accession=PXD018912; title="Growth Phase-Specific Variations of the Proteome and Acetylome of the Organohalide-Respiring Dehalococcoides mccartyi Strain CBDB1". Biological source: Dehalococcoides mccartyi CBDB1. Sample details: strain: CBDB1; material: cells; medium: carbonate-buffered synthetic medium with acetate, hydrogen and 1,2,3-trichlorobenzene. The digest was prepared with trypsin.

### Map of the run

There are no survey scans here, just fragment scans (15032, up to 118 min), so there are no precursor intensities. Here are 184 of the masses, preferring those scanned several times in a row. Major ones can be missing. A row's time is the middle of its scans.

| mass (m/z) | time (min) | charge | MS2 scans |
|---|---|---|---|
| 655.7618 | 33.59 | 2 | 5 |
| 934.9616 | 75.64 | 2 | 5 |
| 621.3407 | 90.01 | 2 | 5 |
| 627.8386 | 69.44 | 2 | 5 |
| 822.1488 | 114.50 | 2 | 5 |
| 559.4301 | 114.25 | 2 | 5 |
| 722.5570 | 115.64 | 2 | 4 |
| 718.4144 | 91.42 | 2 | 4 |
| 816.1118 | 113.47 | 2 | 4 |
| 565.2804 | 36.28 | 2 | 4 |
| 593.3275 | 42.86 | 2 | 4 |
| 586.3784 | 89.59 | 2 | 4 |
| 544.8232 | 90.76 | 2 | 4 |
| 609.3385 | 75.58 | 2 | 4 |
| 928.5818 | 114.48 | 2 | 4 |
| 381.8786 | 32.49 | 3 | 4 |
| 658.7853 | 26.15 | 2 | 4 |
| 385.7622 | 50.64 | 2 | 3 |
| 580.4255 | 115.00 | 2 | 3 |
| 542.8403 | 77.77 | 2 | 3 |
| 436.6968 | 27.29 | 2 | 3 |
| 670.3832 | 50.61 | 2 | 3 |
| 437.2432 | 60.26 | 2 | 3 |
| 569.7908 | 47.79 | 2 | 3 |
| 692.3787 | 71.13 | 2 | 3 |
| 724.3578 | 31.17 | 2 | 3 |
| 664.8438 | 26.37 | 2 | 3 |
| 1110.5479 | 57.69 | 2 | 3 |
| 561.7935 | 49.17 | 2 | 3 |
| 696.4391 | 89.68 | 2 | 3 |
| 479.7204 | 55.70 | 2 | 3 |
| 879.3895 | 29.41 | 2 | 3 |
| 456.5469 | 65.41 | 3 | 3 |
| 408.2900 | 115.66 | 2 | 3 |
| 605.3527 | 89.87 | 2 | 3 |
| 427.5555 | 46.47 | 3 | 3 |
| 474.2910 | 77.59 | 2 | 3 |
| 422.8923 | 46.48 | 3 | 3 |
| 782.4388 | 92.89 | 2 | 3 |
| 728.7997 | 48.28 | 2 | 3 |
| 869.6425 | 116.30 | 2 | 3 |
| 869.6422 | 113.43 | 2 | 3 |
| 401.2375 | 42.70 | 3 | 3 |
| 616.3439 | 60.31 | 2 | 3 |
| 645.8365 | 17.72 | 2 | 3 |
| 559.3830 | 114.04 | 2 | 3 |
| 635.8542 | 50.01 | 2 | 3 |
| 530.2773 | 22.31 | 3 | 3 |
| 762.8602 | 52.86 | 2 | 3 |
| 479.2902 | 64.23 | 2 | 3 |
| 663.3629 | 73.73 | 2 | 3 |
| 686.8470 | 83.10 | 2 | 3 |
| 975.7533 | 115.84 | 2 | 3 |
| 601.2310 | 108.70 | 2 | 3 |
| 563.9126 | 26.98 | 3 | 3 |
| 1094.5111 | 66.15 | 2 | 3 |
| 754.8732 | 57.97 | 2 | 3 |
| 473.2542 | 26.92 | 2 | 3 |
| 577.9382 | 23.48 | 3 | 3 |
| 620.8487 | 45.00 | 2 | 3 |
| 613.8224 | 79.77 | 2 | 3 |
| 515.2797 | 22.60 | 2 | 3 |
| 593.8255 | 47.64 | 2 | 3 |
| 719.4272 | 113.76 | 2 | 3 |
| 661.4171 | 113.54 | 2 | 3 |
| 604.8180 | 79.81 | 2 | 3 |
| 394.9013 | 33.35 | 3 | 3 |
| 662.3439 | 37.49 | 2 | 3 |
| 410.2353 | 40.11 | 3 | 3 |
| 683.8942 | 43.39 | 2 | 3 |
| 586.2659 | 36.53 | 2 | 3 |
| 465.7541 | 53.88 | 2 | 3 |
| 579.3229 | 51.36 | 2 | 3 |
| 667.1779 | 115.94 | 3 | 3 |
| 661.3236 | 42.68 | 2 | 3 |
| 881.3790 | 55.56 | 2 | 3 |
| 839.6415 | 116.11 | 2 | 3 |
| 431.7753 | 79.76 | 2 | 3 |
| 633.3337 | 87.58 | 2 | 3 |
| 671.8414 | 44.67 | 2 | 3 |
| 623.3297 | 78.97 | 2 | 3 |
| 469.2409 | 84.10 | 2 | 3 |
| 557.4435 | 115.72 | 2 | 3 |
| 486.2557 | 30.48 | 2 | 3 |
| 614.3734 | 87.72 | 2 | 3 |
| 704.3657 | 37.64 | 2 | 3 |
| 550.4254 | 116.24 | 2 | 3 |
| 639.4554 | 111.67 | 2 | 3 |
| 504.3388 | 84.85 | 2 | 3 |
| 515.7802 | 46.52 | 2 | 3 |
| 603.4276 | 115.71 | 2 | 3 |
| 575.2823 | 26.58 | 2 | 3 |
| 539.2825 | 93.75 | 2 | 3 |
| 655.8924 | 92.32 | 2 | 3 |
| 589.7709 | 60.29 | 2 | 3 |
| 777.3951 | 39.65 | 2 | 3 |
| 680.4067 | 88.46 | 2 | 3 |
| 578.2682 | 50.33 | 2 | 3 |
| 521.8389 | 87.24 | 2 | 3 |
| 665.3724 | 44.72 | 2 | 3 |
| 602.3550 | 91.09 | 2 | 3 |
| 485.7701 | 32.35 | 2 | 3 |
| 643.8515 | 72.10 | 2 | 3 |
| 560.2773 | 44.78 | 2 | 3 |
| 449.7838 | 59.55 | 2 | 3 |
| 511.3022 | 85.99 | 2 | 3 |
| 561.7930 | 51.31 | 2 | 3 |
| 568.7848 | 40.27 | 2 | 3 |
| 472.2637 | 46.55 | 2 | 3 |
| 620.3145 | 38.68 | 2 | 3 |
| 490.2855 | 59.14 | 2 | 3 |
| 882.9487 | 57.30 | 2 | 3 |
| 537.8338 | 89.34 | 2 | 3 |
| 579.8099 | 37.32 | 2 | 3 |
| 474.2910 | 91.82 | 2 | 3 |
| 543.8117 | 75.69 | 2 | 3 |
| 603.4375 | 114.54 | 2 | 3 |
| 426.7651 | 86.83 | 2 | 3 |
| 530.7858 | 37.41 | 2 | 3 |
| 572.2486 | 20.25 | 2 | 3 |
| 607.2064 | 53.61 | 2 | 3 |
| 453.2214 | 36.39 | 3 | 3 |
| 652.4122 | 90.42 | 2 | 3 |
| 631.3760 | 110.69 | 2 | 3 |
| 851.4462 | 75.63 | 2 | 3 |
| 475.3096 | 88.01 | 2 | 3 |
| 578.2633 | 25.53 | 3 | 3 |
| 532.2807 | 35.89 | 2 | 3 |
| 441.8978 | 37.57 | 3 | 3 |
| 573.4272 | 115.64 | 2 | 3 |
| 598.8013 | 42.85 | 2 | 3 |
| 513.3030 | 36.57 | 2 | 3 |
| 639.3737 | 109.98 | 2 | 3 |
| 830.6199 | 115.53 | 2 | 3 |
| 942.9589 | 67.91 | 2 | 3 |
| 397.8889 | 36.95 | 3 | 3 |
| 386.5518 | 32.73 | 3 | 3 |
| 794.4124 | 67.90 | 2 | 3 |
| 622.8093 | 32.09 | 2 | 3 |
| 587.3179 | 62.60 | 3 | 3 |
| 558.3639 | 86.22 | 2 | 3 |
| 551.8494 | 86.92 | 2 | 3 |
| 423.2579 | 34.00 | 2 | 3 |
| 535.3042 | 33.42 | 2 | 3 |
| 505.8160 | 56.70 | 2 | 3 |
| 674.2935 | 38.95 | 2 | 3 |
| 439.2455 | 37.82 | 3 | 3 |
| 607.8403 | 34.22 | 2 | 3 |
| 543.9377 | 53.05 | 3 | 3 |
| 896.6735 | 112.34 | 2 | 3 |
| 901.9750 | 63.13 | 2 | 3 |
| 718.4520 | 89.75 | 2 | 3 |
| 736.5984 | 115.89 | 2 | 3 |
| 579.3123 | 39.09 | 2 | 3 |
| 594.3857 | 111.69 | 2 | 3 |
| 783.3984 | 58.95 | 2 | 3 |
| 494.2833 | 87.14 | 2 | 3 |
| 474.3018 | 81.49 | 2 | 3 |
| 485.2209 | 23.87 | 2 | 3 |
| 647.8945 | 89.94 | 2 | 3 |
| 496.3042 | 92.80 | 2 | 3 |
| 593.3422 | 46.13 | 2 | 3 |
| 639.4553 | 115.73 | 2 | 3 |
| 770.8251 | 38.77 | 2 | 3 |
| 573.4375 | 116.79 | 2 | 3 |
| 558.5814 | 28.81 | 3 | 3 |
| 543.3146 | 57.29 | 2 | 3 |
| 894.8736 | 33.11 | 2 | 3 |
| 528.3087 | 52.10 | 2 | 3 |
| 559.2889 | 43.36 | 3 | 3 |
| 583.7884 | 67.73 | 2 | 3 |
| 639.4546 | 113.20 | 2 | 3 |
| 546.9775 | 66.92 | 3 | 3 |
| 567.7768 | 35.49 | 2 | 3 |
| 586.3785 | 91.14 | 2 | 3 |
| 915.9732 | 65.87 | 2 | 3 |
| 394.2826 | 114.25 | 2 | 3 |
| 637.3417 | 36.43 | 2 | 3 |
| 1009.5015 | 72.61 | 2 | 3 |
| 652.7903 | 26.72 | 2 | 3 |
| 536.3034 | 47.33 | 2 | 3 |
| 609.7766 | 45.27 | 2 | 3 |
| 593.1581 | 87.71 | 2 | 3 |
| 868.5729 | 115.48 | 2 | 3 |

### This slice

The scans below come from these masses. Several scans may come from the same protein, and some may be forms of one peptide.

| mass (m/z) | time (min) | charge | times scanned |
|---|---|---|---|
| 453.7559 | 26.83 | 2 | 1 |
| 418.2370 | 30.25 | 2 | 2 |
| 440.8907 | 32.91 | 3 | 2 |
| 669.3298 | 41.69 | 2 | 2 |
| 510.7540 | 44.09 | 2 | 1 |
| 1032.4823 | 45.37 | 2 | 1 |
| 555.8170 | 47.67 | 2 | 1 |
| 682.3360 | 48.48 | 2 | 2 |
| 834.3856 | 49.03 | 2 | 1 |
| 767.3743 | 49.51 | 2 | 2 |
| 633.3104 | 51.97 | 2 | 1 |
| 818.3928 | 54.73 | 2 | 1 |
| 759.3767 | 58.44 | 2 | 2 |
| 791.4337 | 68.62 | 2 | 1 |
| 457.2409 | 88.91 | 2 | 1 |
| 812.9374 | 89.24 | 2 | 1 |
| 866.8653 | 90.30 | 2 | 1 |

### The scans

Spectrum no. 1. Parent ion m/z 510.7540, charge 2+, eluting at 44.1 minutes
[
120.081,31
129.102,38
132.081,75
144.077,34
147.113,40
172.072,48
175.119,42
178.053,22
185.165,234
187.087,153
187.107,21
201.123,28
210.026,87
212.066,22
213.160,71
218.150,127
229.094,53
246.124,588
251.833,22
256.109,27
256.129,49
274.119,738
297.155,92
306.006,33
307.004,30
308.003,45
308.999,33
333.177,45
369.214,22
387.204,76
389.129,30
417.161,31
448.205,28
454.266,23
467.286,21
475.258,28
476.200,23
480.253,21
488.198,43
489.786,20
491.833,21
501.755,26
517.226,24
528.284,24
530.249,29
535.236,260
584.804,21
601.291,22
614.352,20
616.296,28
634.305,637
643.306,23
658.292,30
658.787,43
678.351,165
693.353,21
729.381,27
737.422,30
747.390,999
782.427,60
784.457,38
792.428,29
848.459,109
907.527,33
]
Marked peaks: 147.11 is y1 | 218.15 is y2 | 333.18 is y3 | 448.21 is y4 | 535.24 is y5 | 634.31 is y6 | 747.39 is y7 | 274.12 is b2 | 387.20 is b3 | 129.10 is y1-H2O | 201.12 is y2-NH3 | 517.23 is y5-H2O | 616.30 is y6-H2O | 729.38 is y7-H2O | 256.11 is b2-H2O | 246.12 is a2 | 185.17 is int IV-CO | 187.11 is int VS | 213.16 is int IV | 389.13 is int SDDA | 417.16 is int VSDD
Candidates, best first:
  SWIVSDDAK (prob. 99%)

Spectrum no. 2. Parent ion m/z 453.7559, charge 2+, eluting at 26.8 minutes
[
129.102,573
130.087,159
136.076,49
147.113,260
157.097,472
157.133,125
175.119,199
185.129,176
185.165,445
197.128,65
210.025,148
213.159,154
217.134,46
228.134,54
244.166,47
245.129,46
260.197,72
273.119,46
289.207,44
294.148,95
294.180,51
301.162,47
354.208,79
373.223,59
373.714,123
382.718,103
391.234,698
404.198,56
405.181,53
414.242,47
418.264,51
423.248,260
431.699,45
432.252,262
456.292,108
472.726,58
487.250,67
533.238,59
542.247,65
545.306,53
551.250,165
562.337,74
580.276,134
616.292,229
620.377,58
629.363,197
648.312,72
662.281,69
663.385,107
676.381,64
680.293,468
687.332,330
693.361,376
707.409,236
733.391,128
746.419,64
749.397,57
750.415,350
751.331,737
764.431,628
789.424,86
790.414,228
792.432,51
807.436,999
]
Marked peaks: 147.11 is y1 | 294.18 is y2 | 391.23 is y3 | 562.34 is y4 | 663.39 is y5 | 750.42 is y6 | 807.44 is y7 | 157.10 is b2 | 130.09 is y1-NH3 | 373.22 is y3-H2O | 545.31 is y4-NH3 | 733.39 is y6-NH3 | 789.42 is y7-H2O | 790.41 is y7-NH3 | 129.10 is a2
Candidates, best first:
  VGSTK(carb)PFK (prob. 85%)
  (carb)-VGSTKPFK (prob. 5%)

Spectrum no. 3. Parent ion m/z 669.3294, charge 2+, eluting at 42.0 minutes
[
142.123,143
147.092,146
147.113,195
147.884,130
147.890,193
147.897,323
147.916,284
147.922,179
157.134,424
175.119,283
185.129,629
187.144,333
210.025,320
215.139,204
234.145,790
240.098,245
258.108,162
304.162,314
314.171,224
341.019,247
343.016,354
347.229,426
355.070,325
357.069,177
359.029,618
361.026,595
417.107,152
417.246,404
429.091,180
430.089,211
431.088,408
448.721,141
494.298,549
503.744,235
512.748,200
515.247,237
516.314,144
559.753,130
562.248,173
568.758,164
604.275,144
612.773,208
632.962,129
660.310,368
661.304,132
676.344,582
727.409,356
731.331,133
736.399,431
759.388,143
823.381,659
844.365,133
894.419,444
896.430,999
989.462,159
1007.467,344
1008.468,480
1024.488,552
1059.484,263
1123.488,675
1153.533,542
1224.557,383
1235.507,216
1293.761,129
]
Marked peaks: 147.11 is y1 | 234.15 is y2 | 347.23 is y3 | 494.30 is y4 | 736.40 is y6 | 896.43 is y7 | 448.72 is y7++ | 1024.49 is y8 | 512.75 is y8++ | 1153.53 is y9 | 185.13 is b2 | 314.17 is b3 | 844.37 is b7 | 1007.47 is y8-NH3 | 503.74 is y8-H2O++ | 568.76 is y9-NH3++ | 604.28 is y10-NH3++ | 157.13 is a2
Candidates, best first:
  LAEQC(cam)NQFLSK (prob. 99%)
Further peaks fit a co-eluting peptide: LTDNAM(ox)C(cam)VLER (2+, m/z 669.31): 175.12 is y1 | 215.14 is b2 | 304.16 is y2 | 417.25 is y3 | 515.25 is b5 | 516.31 is y4 | 676.34 is y5 | 823.38 is y6 | 894.42 is y7 | 1123.49 is y9

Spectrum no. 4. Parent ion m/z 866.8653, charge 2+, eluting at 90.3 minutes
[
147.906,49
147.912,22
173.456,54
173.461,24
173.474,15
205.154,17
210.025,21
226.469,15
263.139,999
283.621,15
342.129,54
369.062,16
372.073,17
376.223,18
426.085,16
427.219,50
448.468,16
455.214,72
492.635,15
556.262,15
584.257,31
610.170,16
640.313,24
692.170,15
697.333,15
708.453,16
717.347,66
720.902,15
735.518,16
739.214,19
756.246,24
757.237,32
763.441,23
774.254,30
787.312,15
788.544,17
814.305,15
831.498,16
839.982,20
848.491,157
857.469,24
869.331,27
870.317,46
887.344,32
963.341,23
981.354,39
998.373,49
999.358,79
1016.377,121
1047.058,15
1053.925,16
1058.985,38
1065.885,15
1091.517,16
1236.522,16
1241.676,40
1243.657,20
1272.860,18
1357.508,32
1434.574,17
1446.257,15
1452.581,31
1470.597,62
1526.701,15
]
Marked peaks: 263.14 is y2 | 376.22 is y3 | 717.35 is y6 | 774.25 is b8 | 887.34 is b9 | 1016.38 is b10 | 1357.51 is b13 | 1470.60 is b14 | 756.25 is b8-H2O | 757.24 is b8-NH3 | 869.33 is b9-H2O | 870.32 is b9-NH3 | 998.37 is b10-H2O | 999.36 is b10-NH3 | 1452.58 is b14-H2O | 342.13 is int PED | 455.21 is int PEDI
Candidates, best first:
  EDDNGGGELEPEDIPF (prob. 90%)

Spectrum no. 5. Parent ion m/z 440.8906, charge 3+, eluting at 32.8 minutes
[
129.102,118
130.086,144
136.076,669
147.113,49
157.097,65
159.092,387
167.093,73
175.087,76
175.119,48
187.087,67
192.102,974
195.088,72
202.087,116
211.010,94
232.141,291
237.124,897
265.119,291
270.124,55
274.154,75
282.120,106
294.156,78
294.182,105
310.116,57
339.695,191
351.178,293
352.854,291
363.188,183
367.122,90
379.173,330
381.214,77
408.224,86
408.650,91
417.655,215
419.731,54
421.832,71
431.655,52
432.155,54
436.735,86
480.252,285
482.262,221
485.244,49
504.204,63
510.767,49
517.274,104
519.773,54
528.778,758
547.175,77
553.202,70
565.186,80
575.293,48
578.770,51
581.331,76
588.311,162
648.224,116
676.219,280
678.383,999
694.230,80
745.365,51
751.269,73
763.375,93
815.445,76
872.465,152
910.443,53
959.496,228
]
Marked peaks: 147.11 is y1 | 294.18 is y2 | 381.21 is y3 | 482.26 is y4 | 581.33 is y5 | 678.38 is y6 | 339.70 is y6++ | 815.45 is y7 | 408.22 is y7++ | 872.47 is y8 | 436.74 is y8++ | 959.50 is y9 | 480.25 is y9++ | 528.78 is y10++ | 352.85 is y10+++ | 265.12 is b2 | 129.10 is y1-H2O | 130.09 is y1-NH3 | 519.77 is y10-H2O++ | 578.77 is b11-H2O++ | 237.12 is a2 | 167.09 is int GH-CO | 195.09 is int GH | 282.12 is int SGH | 379.17 is int PSGH | 575.29 is int PSGHPV | 136.08 is imm Y
Candidates, best first:
  YTPSGHPVTSFK (prob. 99%)

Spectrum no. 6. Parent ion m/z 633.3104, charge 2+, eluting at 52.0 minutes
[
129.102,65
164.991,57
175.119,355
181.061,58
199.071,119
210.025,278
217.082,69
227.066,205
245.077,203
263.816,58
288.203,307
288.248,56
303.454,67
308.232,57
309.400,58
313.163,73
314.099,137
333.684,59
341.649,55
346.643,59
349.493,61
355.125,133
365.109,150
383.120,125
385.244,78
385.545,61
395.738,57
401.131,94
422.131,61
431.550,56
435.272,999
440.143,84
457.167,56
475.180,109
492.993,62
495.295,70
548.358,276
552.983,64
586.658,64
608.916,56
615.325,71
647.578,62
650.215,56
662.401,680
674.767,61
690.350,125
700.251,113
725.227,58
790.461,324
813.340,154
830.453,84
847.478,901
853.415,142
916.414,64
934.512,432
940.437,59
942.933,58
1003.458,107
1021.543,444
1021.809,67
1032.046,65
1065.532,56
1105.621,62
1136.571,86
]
Marked peaks: 175.12 is y1 | 288.20 is y2 | 435.27 is y3 | 548.36 is y4 | 662.40 is y5 | 790.46 is y6 | 847.48 is y7 | 934.51 is y8 | 1021.54 is y9 | 1136.57 is y10 | 245.08 is b2 | 830.45 is y7-NH3 | 227.07 is b2-H2O | 314.10 is b3-H2O | 401.13 is b4-H2O | 700.25 is b7-H2O | 813.34 is b8-H2O | 217.08 is a2
Candidates, best first:
  EDSSGQNIFLR (prob. 99%)

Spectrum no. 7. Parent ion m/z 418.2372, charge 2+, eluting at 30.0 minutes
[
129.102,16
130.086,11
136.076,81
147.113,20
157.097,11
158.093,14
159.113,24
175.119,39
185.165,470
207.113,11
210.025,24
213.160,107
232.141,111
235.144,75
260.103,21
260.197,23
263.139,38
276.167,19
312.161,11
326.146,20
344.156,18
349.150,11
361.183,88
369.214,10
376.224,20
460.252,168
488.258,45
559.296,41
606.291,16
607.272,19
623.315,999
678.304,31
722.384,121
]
Marked peaks: 175.12 is y1 | 232.14 is y2 | 361.18 is y3 | 460.25 is y4 | 623.32 is y5 | 312.16 is y5++ | 722.38 is y6 | 213.16 is b2 | 376.22 is b3 | 158.09 is y1-NH3 | 344.16 is y3-NH3 | 606.29 is y5-NH3 | 185.17 is a2 | 235.14 is int VY-CO | 263.14 is int VY | 136.08 is imm Y
Candidates, best first:
  LVYVEGR (prob. 99%)

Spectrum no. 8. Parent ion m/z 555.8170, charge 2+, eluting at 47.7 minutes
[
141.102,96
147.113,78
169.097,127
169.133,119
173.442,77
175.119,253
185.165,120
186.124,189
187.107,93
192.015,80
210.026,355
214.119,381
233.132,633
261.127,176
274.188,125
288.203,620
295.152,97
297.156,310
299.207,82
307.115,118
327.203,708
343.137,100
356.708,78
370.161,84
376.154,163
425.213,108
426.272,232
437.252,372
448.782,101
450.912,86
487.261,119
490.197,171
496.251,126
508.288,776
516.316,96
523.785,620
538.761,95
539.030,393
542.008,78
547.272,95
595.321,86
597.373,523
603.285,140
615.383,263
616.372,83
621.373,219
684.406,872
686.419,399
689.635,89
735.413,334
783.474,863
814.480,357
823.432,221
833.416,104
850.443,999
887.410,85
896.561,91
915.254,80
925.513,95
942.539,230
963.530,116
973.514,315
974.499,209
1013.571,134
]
Marked peaks: 175.12 is y1 | 288.20 is y2 | 516.32 is y4 | 615.38 is y5 | 686.42 is y6 | 814.48 is y7 | 942.54 is y8 | 1013.57 is y9 | 169.10 is b2 | 297.16 is b3 | 425.21 is b4 | 496.25 is b5 | 595.32 is b6 | 823.43 is b8 | 597.37 is y5-H2O | 925.51 is y8-NH3 | 141.10 is a2
Candidates, best first:
  PAQQAVLDLR (prob. 99%)

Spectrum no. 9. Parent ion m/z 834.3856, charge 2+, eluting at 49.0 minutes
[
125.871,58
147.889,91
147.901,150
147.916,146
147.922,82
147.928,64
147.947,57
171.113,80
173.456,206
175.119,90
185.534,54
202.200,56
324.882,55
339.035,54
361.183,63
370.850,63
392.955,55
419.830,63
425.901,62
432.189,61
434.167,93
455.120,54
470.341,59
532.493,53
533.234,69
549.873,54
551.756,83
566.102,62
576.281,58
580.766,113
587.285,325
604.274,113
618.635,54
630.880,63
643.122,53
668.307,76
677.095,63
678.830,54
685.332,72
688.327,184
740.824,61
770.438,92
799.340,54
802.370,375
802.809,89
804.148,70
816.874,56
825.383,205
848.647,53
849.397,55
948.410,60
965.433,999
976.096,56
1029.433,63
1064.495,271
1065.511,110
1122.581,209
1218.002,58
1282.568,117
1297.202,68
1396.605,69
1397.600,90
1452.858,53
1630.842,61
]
Marked peaks: 175.12 is y1 | 361.18 is y3 | 587.29 is y5 | 688.33 is y6 | 802.37 is y7 | 965.43 is y8 | 1064.50 is y9 | 1282.57 is y10 | 1396.61 is y11 | 171.11 is b2 | 604.27 is b5 | 948.41 is y8-NH3 | 740.82 is y12-NH3++ | 685.33 is b6-H2O | 576.28 is a5 | 825.38 is parent-H2O++ | 432.19 is int NW(diox)V | 434.17 is int TNW(diox) | 533.23 is int TNW(diox)V | 1397.60 is y11 M+1
Candidates, best first:
  VATNW(diox)VYNTPEGER (prob. 90%)

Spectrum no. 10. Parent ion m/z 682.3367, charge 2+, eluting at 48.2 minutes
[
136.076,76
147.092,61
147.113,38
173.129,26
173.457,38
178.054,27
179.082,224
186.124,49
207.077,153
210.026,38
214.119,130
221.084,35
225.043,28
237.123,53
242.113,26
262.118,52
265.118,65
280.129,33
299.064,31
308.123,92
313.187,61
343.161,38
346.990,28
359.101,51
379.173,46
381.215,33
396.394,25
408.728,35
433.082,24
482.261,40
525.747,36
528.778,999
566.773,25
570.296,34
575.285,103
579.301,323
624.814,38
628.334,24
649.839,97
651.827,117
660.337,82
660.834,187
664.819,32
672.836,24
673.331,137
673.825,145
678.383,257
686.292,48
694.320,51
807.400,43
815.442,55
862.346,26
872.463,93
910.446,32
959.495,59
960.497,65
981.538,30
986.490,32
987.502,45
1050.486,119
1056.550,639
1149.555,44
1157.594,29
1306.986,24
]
Relative to scan 5, this peptide measures about 43.01 Da heavier. Shared peaks include that scan's y1, y3, y4, y6, y7, y8, y9 and y10++. Moved by the same mass: scan 5's b2 to 308.12.
Marked peaks: 147.11 is y1 | 381.22 is y3 | 482.26 is y4 | 678.38 is y6 | 815.44 is y7 | 872.46 is y8 | 959.50 is y9 | 1056.55 is y10 | 528.78 is y10++ | 1157.59 is y11 | 579.30 is y11++ | 207.08 is b1 | 308.12 is b2 | 686.29 is b6 | 570.30 is y11-H2O++ | 179.08 is a1 | 280.13 is a2 | 673.33 is parent-H2O++ | 673.83 is parent-NH3++ | 242.11 is int PSG | 343.16 is int TPSG | 379.17 is int PSGH | 136.08 is imm Y | 960.50 is y9 M+1
Candidates, best first:
  (carb)-YTPSGHPVTSFK (prob. 85%)

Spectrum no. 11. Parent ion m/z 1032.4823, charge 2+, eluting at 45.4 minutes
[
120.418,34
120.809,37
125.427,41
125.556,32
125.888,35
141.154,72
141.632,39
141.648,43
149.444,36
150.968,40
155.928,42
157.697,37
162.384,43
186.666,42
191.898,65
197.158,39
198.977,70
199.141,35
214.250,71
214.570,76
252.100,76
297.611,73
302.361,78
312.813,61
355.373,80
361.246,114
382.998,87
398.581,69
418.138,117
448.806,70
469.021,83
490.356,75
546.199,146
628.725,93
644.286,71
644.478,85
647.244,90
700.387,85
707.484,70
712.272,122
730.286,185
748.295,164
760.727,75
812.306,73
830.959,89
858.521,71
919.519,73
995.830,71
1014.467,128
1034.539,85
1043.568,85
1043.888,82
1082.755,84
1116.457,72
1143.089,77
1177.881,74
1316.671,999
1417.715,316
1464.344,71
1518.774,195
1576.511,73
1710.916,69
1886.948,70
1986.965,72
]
Marked peaks: 361.25 is y3 | 919.52 is y9 | 1034.54 is y10 | 1316.67 is y13 | 1417.72 is y14 | 1518.77 is y15 | 418.14 is b4 | 546.20 is b5 | 647.24 is b6 | 748.30 is b7 | 730.29 is b7-H2O
Candidates, best first:
  AGC(cam)EQTTPNADDTATAVTLK (prob. 90%)

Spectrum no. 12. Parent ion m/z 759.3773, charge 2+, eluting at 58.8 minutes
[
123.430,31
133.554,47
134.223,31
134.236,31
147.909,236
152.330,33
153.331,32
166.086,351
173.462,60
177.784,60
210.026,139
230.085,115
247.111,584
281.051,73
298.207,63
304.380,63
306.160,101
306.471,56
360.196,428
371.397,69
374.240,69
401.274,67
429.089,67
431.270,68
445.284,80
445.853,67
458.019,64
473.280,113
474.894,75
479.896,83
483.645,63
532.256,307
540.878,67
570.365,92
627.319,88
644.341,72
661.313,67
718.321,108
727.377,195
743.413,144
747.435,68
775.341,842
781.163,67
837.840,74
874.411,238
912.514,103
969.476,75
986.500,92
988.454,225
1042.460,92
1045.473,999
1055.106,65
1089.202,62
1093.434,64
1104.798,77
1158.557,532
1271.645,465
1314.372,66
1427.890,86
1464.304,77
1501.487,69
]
Marked peaks: 306.16 is y2 | 532.26 is y4 | 718.32 is y6 | 775.34 is y7 | 874.41 is y8 | 988.45 is y9 | 1045.47 is y10 | 1158.56 is y11 | 1271.65 is y12 | 247.11 is b2 | 360.20 is b3 | 473.28 is b4 | 644.34 is b6 | 743.41 is b7 | 986.50 is b10 | 627.32 is b6-NH3 | 969.48 is b10-NH3 | 445.28 is a4 | 727.38 is parent-CH4SO++
Candidates, best first:
  VM(ox)IIGNVGGEPEMR (prob. 99%)

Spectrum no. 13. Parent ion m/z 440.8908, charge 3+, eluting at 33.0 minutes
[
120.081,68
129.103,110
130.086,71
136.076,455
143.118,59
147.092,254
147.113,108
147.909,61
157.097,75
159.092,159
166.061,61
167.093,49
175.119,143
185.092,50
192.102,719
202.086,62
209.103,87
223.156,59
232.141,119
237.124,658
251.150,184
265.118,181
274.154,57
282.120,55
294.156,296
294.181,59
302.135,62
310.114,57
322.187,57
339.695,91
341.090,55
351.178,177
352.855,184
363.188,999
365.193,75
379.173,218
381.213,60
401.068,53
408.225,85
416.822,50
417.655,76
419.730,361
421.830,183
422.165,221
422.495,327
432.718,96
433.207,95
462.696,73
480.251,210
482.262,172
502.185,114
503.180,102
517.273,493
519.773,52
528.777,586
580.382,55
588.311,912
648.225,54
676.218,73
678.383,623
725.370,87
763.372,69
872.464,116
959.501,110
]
The same precursor as scan 5 and at about the same time. The peaks in common include that scan's y6, y6++, y7++, y8, y9, y9++, y10++ and y10+++.
Marked peaks: 147.11 is y1 | 294.18 is y2 | 381.21 is y3 | 482.26 is y4 | 678.38 is y6 | 339.70 is y6++ | 408.23 is y7++ | 872.46 is y8 | 959.50 is y9 | 480.25 is y9++ | 528.78 is y10++ | 352.86 is y10+++ | 265.12 is b2 | 129.10 is y1-H2O | 130.09 is y1-NH3 | 519.77 is y10-H2O++ | 237.12 is a2 | 282.12 is int SGH | 379.17 is int PSGH | 120.08 is imm F | 136.08 is imm Y
Candidates, best first:
  YTPSGHPVTSFK (prob. 99%)

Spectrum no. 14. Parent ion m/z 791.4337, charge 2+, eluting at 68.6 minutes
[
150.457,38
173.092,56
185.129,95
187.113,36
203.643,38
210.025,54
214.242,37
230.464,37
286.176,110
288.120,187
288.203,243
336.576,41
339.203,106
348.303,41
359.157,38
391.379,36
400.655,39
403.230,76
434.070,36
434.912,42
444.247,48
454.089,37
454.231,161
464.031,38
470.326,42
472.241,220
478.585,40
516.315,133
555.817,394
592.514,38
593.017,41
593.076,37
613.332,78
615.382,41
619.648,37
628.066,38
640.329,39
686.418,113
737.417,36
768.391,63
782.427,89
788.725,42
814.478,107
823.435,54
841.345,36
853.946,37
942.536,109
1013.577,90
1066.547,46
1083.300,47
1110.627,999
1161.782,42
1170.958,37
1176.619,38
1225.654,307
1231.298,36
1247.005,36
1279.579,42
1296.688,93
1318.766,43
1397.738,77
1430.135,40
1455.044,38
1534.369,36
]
Compared with scan 8, the neutral mass is about 471.23 Da heavier. Shared peaks include scan 8's y2, y4, y5, y6, y7, y8 and y9. Moved by the same mass: that scan's b2 to 640.33 (b7 here), b3 to 768.39 (b8 here), b6 to 1066.55 (b11 here).
Marked peaks: 288.20 is y2 | 403.23 is y3 | 516.32 is y4 | 615.38 is y5 | 686.42 is y6 | 814.48 is y7 | 942.54 is y8 | 1013.58 is y9 | 1110.63 is y10 | 555.82 is y10++ | 1225.65 is y11 | 613.33 is y11++ | 1296.69 is y12 | 1397.74 is y13 | 185.13 is b2 | 286.18 is b3 | 472.24 is b5 | 640.33 is b7 | 768.39 is b8 | 1066.55 is b11 | 339.20 is b4-H2O | 454.23 is b5-H2O | 444.25 is a5 | 782.43 is parent-H2O++ | 173.09 is int AT | 288.12 is int TAD | 359.16 is int ATAD
Candidates, best first:
  LATADPAQQAVLDLR (prob. 99%)

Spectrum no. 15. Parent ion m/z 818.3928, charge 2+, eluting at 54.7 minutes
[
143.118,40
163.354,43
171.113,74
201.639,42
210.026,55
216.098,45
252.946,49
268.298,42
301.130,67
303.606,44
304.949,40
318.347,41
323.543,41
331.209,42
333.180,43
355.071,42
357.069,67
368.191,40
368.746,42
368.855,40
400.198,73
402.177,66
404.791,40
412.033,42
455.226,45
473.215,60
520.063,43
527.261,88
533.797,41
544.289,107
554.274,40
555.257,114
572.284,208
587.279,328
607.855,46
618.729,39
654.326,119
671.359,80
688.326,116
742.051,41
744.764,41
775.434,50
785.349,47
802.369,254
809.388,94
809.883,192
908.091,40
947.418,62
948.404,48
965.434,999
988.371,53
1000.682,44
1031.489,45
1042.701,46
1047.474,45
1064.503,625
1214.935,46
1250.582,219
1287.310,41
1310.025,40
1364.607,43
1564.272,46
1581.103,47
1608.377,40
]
Relative to scan 9, this peptide measures about 31.99 Da lighter. The peaks in common include that scan's b2, y5, y6, y7, y8 and y9. Moved by the same mass: scan 9's b5 to 572.28, y10 to 1250.58.
Marked peaks: 587.28 is y5 | 688.33 is y6 | 802.37 is y7 | 965.43 is y8 | 1064.50 is y9 | 1250.58 is y10 | 171.11 is b2 | 572.28 is b5 | 785.35 is y7-NH3 | 947.42 is y8-H2O | 948.40 is y8-NH3 | 1047.47 is y9-NH3 | 368.19 is b4-H2O | 554.27 is b5-H2O | 555.26 is b5-NH3 | 654.33 is b6-NH3 | 1031.49 is b9-H2O | 143.12 is a2 | 544.29 is a5 | 809.39 is parent-H2O++ | 809.88 is parent-NH3++ | 216.10 is int TN | 301.13 is int NW | 400.20 is int NWV | 402.18 is int TNW | 473.22 is int ATNW
Candidates, best first:
  VATNWVYNTPEGER (prob. 99%)

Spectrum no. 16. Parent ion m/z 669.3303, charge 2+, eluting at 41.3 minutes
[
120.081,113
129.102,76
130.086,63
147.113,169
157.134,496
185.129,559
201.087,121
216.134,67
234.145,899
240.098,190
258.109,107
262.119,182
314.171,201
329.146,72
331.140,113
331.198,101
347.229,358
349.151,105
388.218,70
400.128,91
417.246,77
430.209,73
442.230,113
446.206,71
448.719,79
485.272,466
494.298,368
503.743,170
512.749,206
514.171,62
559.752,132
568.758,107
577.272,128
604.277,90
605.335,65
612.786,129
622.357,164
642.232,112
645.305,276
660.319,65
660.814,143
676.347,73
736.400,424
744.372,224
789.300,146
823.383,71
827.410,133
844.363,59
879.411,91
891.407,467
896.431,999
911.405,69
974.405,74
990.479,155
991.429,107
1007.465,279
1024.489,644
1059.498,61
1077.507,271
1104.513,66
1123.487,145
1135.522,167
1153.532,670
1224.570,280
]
Same precursor as scan 3. Recurring here: that scan's y3, y4, y6, y7, y7++, y8, y8++ and y9.
Marked peaks: 147.11 is y1 | 234.15 is y2 | 347.23 is y3 | 494.30 is y4 | 622.36 is y5 | 736.40 is y6 | 896.43 is y7 | 448.72 is y7++ | 1024.49 is y8 | 512.75 is y8++ | 1153.53 is y9 | 577.27 is y9++ | 1224.57 is y10 | 612.79 is y10++ | 185.13 is b2 | 314.17 is b3 | 442.23 is b4 | 844.36 is b7 | 991.43 is b8 | 1104.51 is b9 | 129.10 is y1-H2O | 130.09 is y1-NH3 | 216.13 is y2-H2O | 605.34 is y5-NH3 | 879.41 is y7-NH3 | 1007.47 is y8-NH3 | 503.74 is y8-H2O++ | 1135.52 is y9-H2O | 568.76 is y9-NH3++ | 604.28 is y10-NH3++ | 974.41 is b8-NH3 | 157.13 is a2 | 660.32 is parent-H2O++ | 660.81 is parent-NH3++ | 201.09 is int AE | 240.10 is int EQ-H2O | 258.11 is int EQ | 329.15 is int AEQ | 120.08 is imm F
Candidates, best first:
  LAEQC(cam)NQFLSK (prob. 99%)
Further peaks fit a co-eluting peptide: FNSVM(ox)VC(cam)PPGSK (2+, m/z 669.81): 262.12 is b2 | 349.15 is b3 | 388.22 is y4 | 485.27 is y5 | 645.31 is y6 | 744.37 is y7 | 891.41 is y8 | 990.48 is y9 | 1077.51 is y10

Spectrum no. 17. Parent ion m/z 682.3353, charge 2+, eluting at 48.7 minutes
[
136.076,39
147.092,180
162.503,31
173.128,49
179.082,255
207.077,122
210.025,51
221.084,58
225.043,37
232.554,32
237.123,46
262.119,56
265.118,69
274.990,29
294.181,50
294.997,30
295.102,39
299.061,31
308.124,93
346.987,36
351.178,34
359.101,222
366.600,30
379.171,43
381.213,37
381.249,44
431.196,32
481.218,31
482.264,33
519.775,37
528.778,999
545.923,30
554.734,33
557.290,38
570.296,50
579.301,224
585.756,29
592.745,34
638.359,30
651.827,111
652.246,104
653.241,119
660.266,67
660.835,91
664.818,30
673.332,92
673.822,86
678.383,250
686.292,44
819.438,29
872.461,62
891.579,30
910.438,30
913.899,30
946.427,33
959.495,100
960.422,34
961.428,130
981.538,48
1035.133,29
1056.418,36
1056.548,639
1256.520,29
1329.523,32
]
The same precursor as scan 10. Shared peaks include that scan's y3, y4, y6, y8, y9, y10, y10++ and y11++.
Marked peaks: 294.18 is y2 | 381.21 is y3 | 482.26 is y4 | 678.38 is y6 | 872.46 is y8 | 959.50 is y9 | 1056.55 is y10 | 528.78 is y10++ | 579.30 is y11++ | 207.08 is b1 | 308.12 is b2 | 686.29 is b6 | 519.78 is y10-H2O++ | 570.30 is y11-H2O++ | 179.08 is a1 | 673.33 is parent-H2O++ | 673.82 is parent-NH3++ | 379.17 is int PSGH | 136.08 is imm Y
Candidates, best first:
  (carb)-YTPSGHPVTSFK (prob. 90%)

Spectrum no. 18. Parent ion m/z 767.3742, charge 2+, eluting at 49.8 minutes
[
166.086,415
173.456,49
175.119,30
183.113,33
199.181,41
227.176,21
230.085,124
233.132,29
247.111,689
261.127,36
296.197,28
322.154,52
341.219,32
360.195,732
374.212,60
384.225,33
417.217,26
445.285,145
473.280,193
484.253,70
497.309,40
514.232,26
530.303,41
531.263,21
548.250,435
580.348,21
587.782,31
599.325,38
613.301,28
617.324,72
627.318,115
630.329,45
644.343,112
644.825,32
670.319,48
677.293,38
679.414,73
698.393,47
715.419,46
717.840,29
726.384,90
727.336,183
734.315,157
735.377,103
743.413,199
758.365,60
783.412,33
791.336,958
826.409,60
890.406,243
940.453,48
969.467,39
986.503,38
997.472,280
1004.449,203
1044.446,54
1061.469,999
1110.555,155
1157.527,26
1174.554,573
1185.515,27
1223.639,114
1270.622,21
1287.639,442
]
Compared with scan 12, this peptide measures about 15.99 Da heavier. The peaks in common include scan 12's b2, b3, b4, b6, b7 and b10. Shifted by that mass: that scan's y2 to 322.15, y4 to 548.25, y6 to 734.32, y7 to 791.34, y8 to 890.41.
Marked peaks: 175.12 is y1 | 322.15 is y2 | 548.25 is y4 | 677.29 is y5 | 734.32 is y6 | 791.34 is y7 | 890.41 is y8 | 1004.45 is y9 | 1061.47 is y10 | 1174.55 is y11 | 587.78 is y11++ | 1287.64 is y12 | 717.84 is y13++ | 247.11 is b2 | 360.20 is b3 | 473.28 is b4 | 530.30 is b5 | 644.34 is b6 | 743.41 is b7 | 986.50 is b10 | 484.25 is y4-CH4SO | 670.32 is y6-CH4SO | 727.34 is y7-CH4SO | 826.41 is y8-CH4SO | 940.45 is y9-CH4SO | 997.47 is y10-CH4SO | 1044.45 is y10-NH3 | 1110.56 is y11-CH4SO | 1157.53 is y11-NH3 | 1223.64 is y12-CH4SO | 1270.62 is y12-NH3 | 183.11 is b2-CH4SO | 296.20 is b3-CH4SO | 580.35 is b6-CH4SO | 627.32 is b6-NH3 | 679.41 is b7-CH4SO | 726.38 is b7-NH3 | 783.41 is b8-NH3 | 969.47 is b10-NH3 | 445.29 is a4 | 715.42 is a7 | 735.38 is parent-CH4SO++ | 758.37 is parent-H2O++ | 199.18 is int II-CO | 227.18 is int II | 233.13 is int M(ox)I-CO | 261.13 is int M(ox)I | 374.21 is int M(ox)II | 384.23 is int IGNV
Candidates, best first:
  VM(ox)IIGNVGGEPEM(ox)R (prob. 99%)

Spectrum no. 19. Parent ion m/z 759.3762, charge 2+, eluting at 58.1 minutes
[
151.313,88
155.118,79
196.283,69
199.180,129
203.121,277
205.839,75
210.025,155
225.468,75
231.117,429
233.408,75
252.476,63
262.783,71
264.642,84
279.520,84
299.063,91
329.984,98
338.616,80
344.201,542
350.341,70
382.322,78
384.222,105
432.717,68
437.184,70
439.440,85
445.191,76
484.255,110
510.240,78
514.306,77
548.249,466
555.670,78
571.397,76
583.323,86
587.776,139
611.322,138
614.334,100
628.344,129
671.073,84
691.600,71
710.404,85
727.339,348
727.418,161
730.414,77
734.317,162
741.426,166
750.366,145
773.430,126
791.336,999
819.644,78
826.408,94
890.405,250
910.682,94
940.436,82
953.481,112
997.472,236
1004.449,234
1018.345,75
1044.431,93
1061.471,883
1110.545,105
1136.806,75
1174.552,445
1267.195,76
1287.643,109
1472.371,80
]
Compared with scan 18, this peptide measures about 16.00 Da lighter. Recurring here: that scan's y6, y7, y8, y9, y10, y11, y11++ and y12. Shifted by that mass: scan 18's b2 to 231.12, b3 to 344.20, b5 to 514.31, b6 to 628.34, b7 to 727.42.
Marked peaks: 548.25 is y4 | 734.32 is y6 | 791.34 is y7 | 890.41 is y8 | 1004.45 is y9 | 1061.47 is y10 | 1174.55 is y11 | 587.78 is y11++ | 1287.64 is y12 | 231.12 is b2 | 344.20 is b3 | 514.31 is b5 | 628.34 is b6 | 727.42 is b7 | 484.26 is y4-CH4SO | 727.34 is y7-CH4SO | 826.41 is y8-CH4SO | 997.47 is y10-CH4SO | 611.32 is b6-NH3 | 953.48 is b10-NH3 | 203.12 is a2 | 750.37 is parent-H2O++ | 384.22 is int IGNV
Candidates, best first:
  VMIIGNVGGEPEM(ox)R (prob. 99%)

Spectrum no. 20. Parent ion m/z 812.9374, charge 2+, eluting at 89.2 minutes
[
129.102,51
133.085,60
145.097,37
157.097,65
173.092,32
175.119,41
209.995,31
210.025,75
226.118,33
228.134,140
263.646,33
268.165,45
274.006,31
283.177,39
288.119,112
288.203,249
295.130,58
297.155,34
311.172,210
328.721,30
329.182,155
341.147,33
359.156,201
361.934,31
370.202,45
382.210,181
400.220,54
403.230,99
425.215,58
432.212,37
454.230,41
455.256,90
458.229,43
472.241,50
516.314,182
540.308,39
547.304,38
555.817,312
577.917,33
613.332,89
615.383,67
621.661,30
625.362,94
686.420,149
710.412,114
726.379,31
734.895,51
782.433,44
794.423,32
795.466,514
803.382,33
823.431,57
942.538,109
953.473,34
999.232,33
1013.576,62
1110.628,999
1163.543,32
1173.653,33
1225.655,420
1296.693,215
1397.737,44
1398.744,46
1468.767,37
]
Relative to scan 14, the neutral mass is about 43.01 Da heavier. Recurring here: scan 14's y8, y9, y10, y10++, y11, y11++, y12 and y13. Shifted by that mass: that scan's b2 to 228.13, b3 to 329.18.
Marked peaks: 175.12 is y1 | 288.20 is y2 | 403.23 is y3 | 516.31 is y4 | 615.38 is y5 | 686.42 is y6 | 942.54 is y8 | 1013.58 is y9 | 1110.63 is y10 | 555.82 is y10++ | 1225.66 is y11 | 613.33 is y11++ | 1296.69 is y12 | 1397.74 is y13 | 1468.77 is y14 | 734.90 is y14++ | 157.10 is b1 | 228.13 is b2 | 329.18 is b3 | 400.22 is b4 | 547.30 is y10-NH3++ | 726.38 is y14-NH3++ | 311.17 is b3-H2O | 382.21 is b4-H2O | 129.10 is a1 | 145.10 is int AT-CO | 173.09 is int AT | 288.12 is int TAD | 297.16 is int PAQ | 359.16 is int ATAD | 425.22 is int PAQQ | 1398.74 is y13 M+1
Candidates, best first:
  (carb)-LATADPAQQAVLDLR (prob. 85%)

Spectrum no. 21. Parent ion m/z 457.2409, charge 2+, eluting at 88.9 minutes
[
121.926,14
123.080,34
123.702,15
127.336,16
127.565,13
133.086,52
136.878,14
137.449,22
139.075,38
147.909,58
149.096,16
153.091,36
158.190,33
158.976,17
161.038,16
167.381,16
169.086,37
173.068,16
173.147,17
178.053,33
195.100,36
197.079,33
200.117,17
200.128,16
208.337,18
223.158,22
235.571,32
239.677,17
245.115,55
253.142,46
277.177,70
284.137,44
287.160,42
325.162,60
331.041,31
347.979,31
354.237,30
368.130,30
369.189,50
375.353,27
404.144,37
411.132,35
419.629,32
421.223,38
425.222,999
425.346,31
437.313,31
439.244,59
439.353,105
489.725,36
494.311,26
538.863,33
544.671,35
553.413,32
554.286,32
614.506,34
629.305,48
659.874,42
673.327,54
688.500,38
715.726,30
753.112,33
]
Marked peaks: none made
Candidates, best first: unidentified

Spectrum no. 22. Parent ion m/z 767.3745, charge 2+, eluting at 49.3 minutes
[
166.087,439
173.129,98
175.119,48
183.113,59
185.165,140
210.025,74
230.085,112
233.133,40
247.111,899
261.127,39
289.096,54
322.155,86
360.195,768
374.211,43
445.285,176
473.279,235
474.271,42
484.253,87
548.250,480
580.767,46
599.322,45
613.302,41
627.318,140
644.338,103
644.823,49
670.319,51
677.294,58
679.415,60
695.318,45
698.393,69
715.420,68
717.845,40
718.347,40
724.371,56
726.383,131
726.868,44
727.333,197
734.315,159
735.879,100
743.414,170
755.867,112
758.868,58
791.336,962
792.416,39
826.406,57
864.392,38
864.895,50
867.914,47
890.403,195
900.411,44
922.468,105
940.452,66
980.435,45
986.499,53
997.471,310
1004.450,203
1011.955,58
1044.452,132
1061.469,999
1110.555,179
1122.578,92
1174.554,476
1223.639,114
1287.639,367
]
Same precursor as scan 18. The peaks in common include that scan's y6, y7, y8, y9, y10, y11, y12 and y13++.
Marked peaks: 175.12 is y1 | 322.16 is y2 | 548.25 is y4 | 677.29 is y5 | 734.32 is y6 | 791.34 is y7 | 890.40 is y8 | 1004.45 is y9 | 1061.47 is y10 | 1174.55 is y11 | 1287.64 is y12 | 717.85 is y13++ | 247.11 is b2 | 360.20 is b3 | 473.28 is b4 | 644.34 is b6 | 743.41 is b7 | 986.50 is b10 | 484.25 is y4-CH4SO | 670.32 is y6-CH4SO | 727.33 is y7-CH4SO | 826.41 is y8-CH4SO | 940.45 is y9-CH4SO | 997.47 is y10-CH4SO | 1044.45 is y10-NH3 | 1110.56 is y11-CH4SO | 1223.64 is y12-CH4SO | 183.11 is b2-CH4SO | 627.32 is b6-NH3 | 679.42 is b7-CH4SO | 726.38 is b7-NH3 | 445.29 is a4 | 715.42 is a7 | 758.87 is parent-NH3++ | 233.13 is int M(ox)I-CO | 261.13 is int M(ox)I | 374.21 is int M(ox)II | 718.35 is y13++ M+1
Candidates, best first:
  VM(ox)IIGNVGGEPEM(ox)R (prob. 99%)

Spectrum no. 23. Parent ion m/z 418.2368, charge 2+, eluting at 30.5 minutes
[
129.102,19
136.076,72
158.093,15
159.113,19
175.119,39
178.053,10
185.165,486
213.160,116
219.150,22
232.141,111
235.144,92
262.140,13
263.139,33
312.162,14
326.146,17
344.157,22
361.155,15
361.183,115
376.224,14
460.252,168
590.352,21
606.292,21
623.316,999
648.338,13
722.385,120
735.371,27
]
The same precursor as scan 7. Recurring here: scan 7's b3, y1, y2, y3, y4, y5, y5++ and y6.
Marked peaks: 175.12 is y1 | 232.14 is y2 | 361.18 is y3 | 460.25 is y4 | 623.32 is y5 | 312.16 is y5++ | 722.39 is y6 | 213.16 is b2 | 376.22 is b3 | 158.09 is y1-NH3 | 344.16 is y3-NH3 | 606.29 is y5-NH3 | 185.17 is a2 | 235.14 is int VY-CO | 263.14 is int VY | 136.08 is imm Y
Candidates, best first:
  LVYVEGR (prob. 99%)

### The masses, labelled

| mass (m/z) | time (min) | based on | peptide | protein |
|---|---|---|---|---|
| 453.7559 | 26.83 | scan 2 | VGSTK(carb)PFK (site uncertain) | Peptide ABC transporter, periplasmic peptide-binding protein (A0A916P006) |
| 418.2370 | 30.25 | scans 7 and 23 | LVYVEGR | ssb |
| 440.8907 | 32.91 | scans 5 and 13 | YTPSGHPVTSFK | ssb |
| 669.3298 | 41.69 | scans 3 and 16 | LAEQC(cam)NQFLSK | ssb |
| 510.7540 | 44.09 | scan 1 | SWIVSDDAK | Peptide ABC transporter, periplasmic peptide-binding protein (A0A916P006) |
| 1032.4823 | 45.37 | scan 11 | AGC(cam)EQTTPNADDTATAVTLK | Peptide ABC transporter, periplasmic peptide-binding protein (A0A916P006) |
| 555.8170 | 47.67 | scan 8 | PAQQAVLDLR | Peptide ABC transporter, periplasmic peptide-binding protein (A0A916P006) |
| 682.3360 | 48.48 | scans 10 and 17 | (carb)-YTPSGHPVTSFK | ssb |
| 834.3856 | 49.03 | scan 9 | VATNW(diox)VYNTPEGER | ssb |
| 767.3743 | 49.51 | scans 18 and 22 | VM(ox)IIGNVGGEPEM(ox)R | ssb |
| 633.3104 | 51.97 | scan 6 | EDSSGQNIFLR | Peptide ABC transporter, periplasmic peptide-binding protein (A0A916P006) |
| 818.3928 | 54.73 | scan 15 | VATNWVYNTPEGER | ssb |
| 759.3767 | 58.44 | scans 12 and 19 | VM(ox)IIGNVGGEPEMR | ssb |
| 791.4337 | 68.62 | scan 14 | LATADPAQQAVLDLR | Peptide ABC transporter, periplasmic peptide-binding protein (A0A916P006) |
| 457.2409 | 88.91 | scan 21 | not assigned | - |
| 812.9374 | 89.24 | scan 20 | (carb)-LATADPAQQAVLDLR | Peptide ABC transporter, periplasmic peptide-binding protein (A0A916P006) |
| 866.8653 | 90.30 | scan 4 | EDDNGGGELEPEDIPF | ssb |

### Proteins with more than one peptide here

- Scans 1, 2, 6, 8, 11, 14 and 20: 6 peptides of Peptide ABC transporter, periplasmic peptide-binding protein (cbdbA1463, A0A916P006). These scans cover residues 26-53, 91-99, 372-382 and 478-492 of its 543 residues.
- Scans 3, 4, 5, 7, 9, 10, 12, 13, 15, 16, 17, 18, 19, 22 and 23: 6 peptides of Single-stranded DNA-binding protein (ssb, A0A916P517). These scans cover residues 7-46, 61-71, 74-80 and 120-135 of its 135 residues.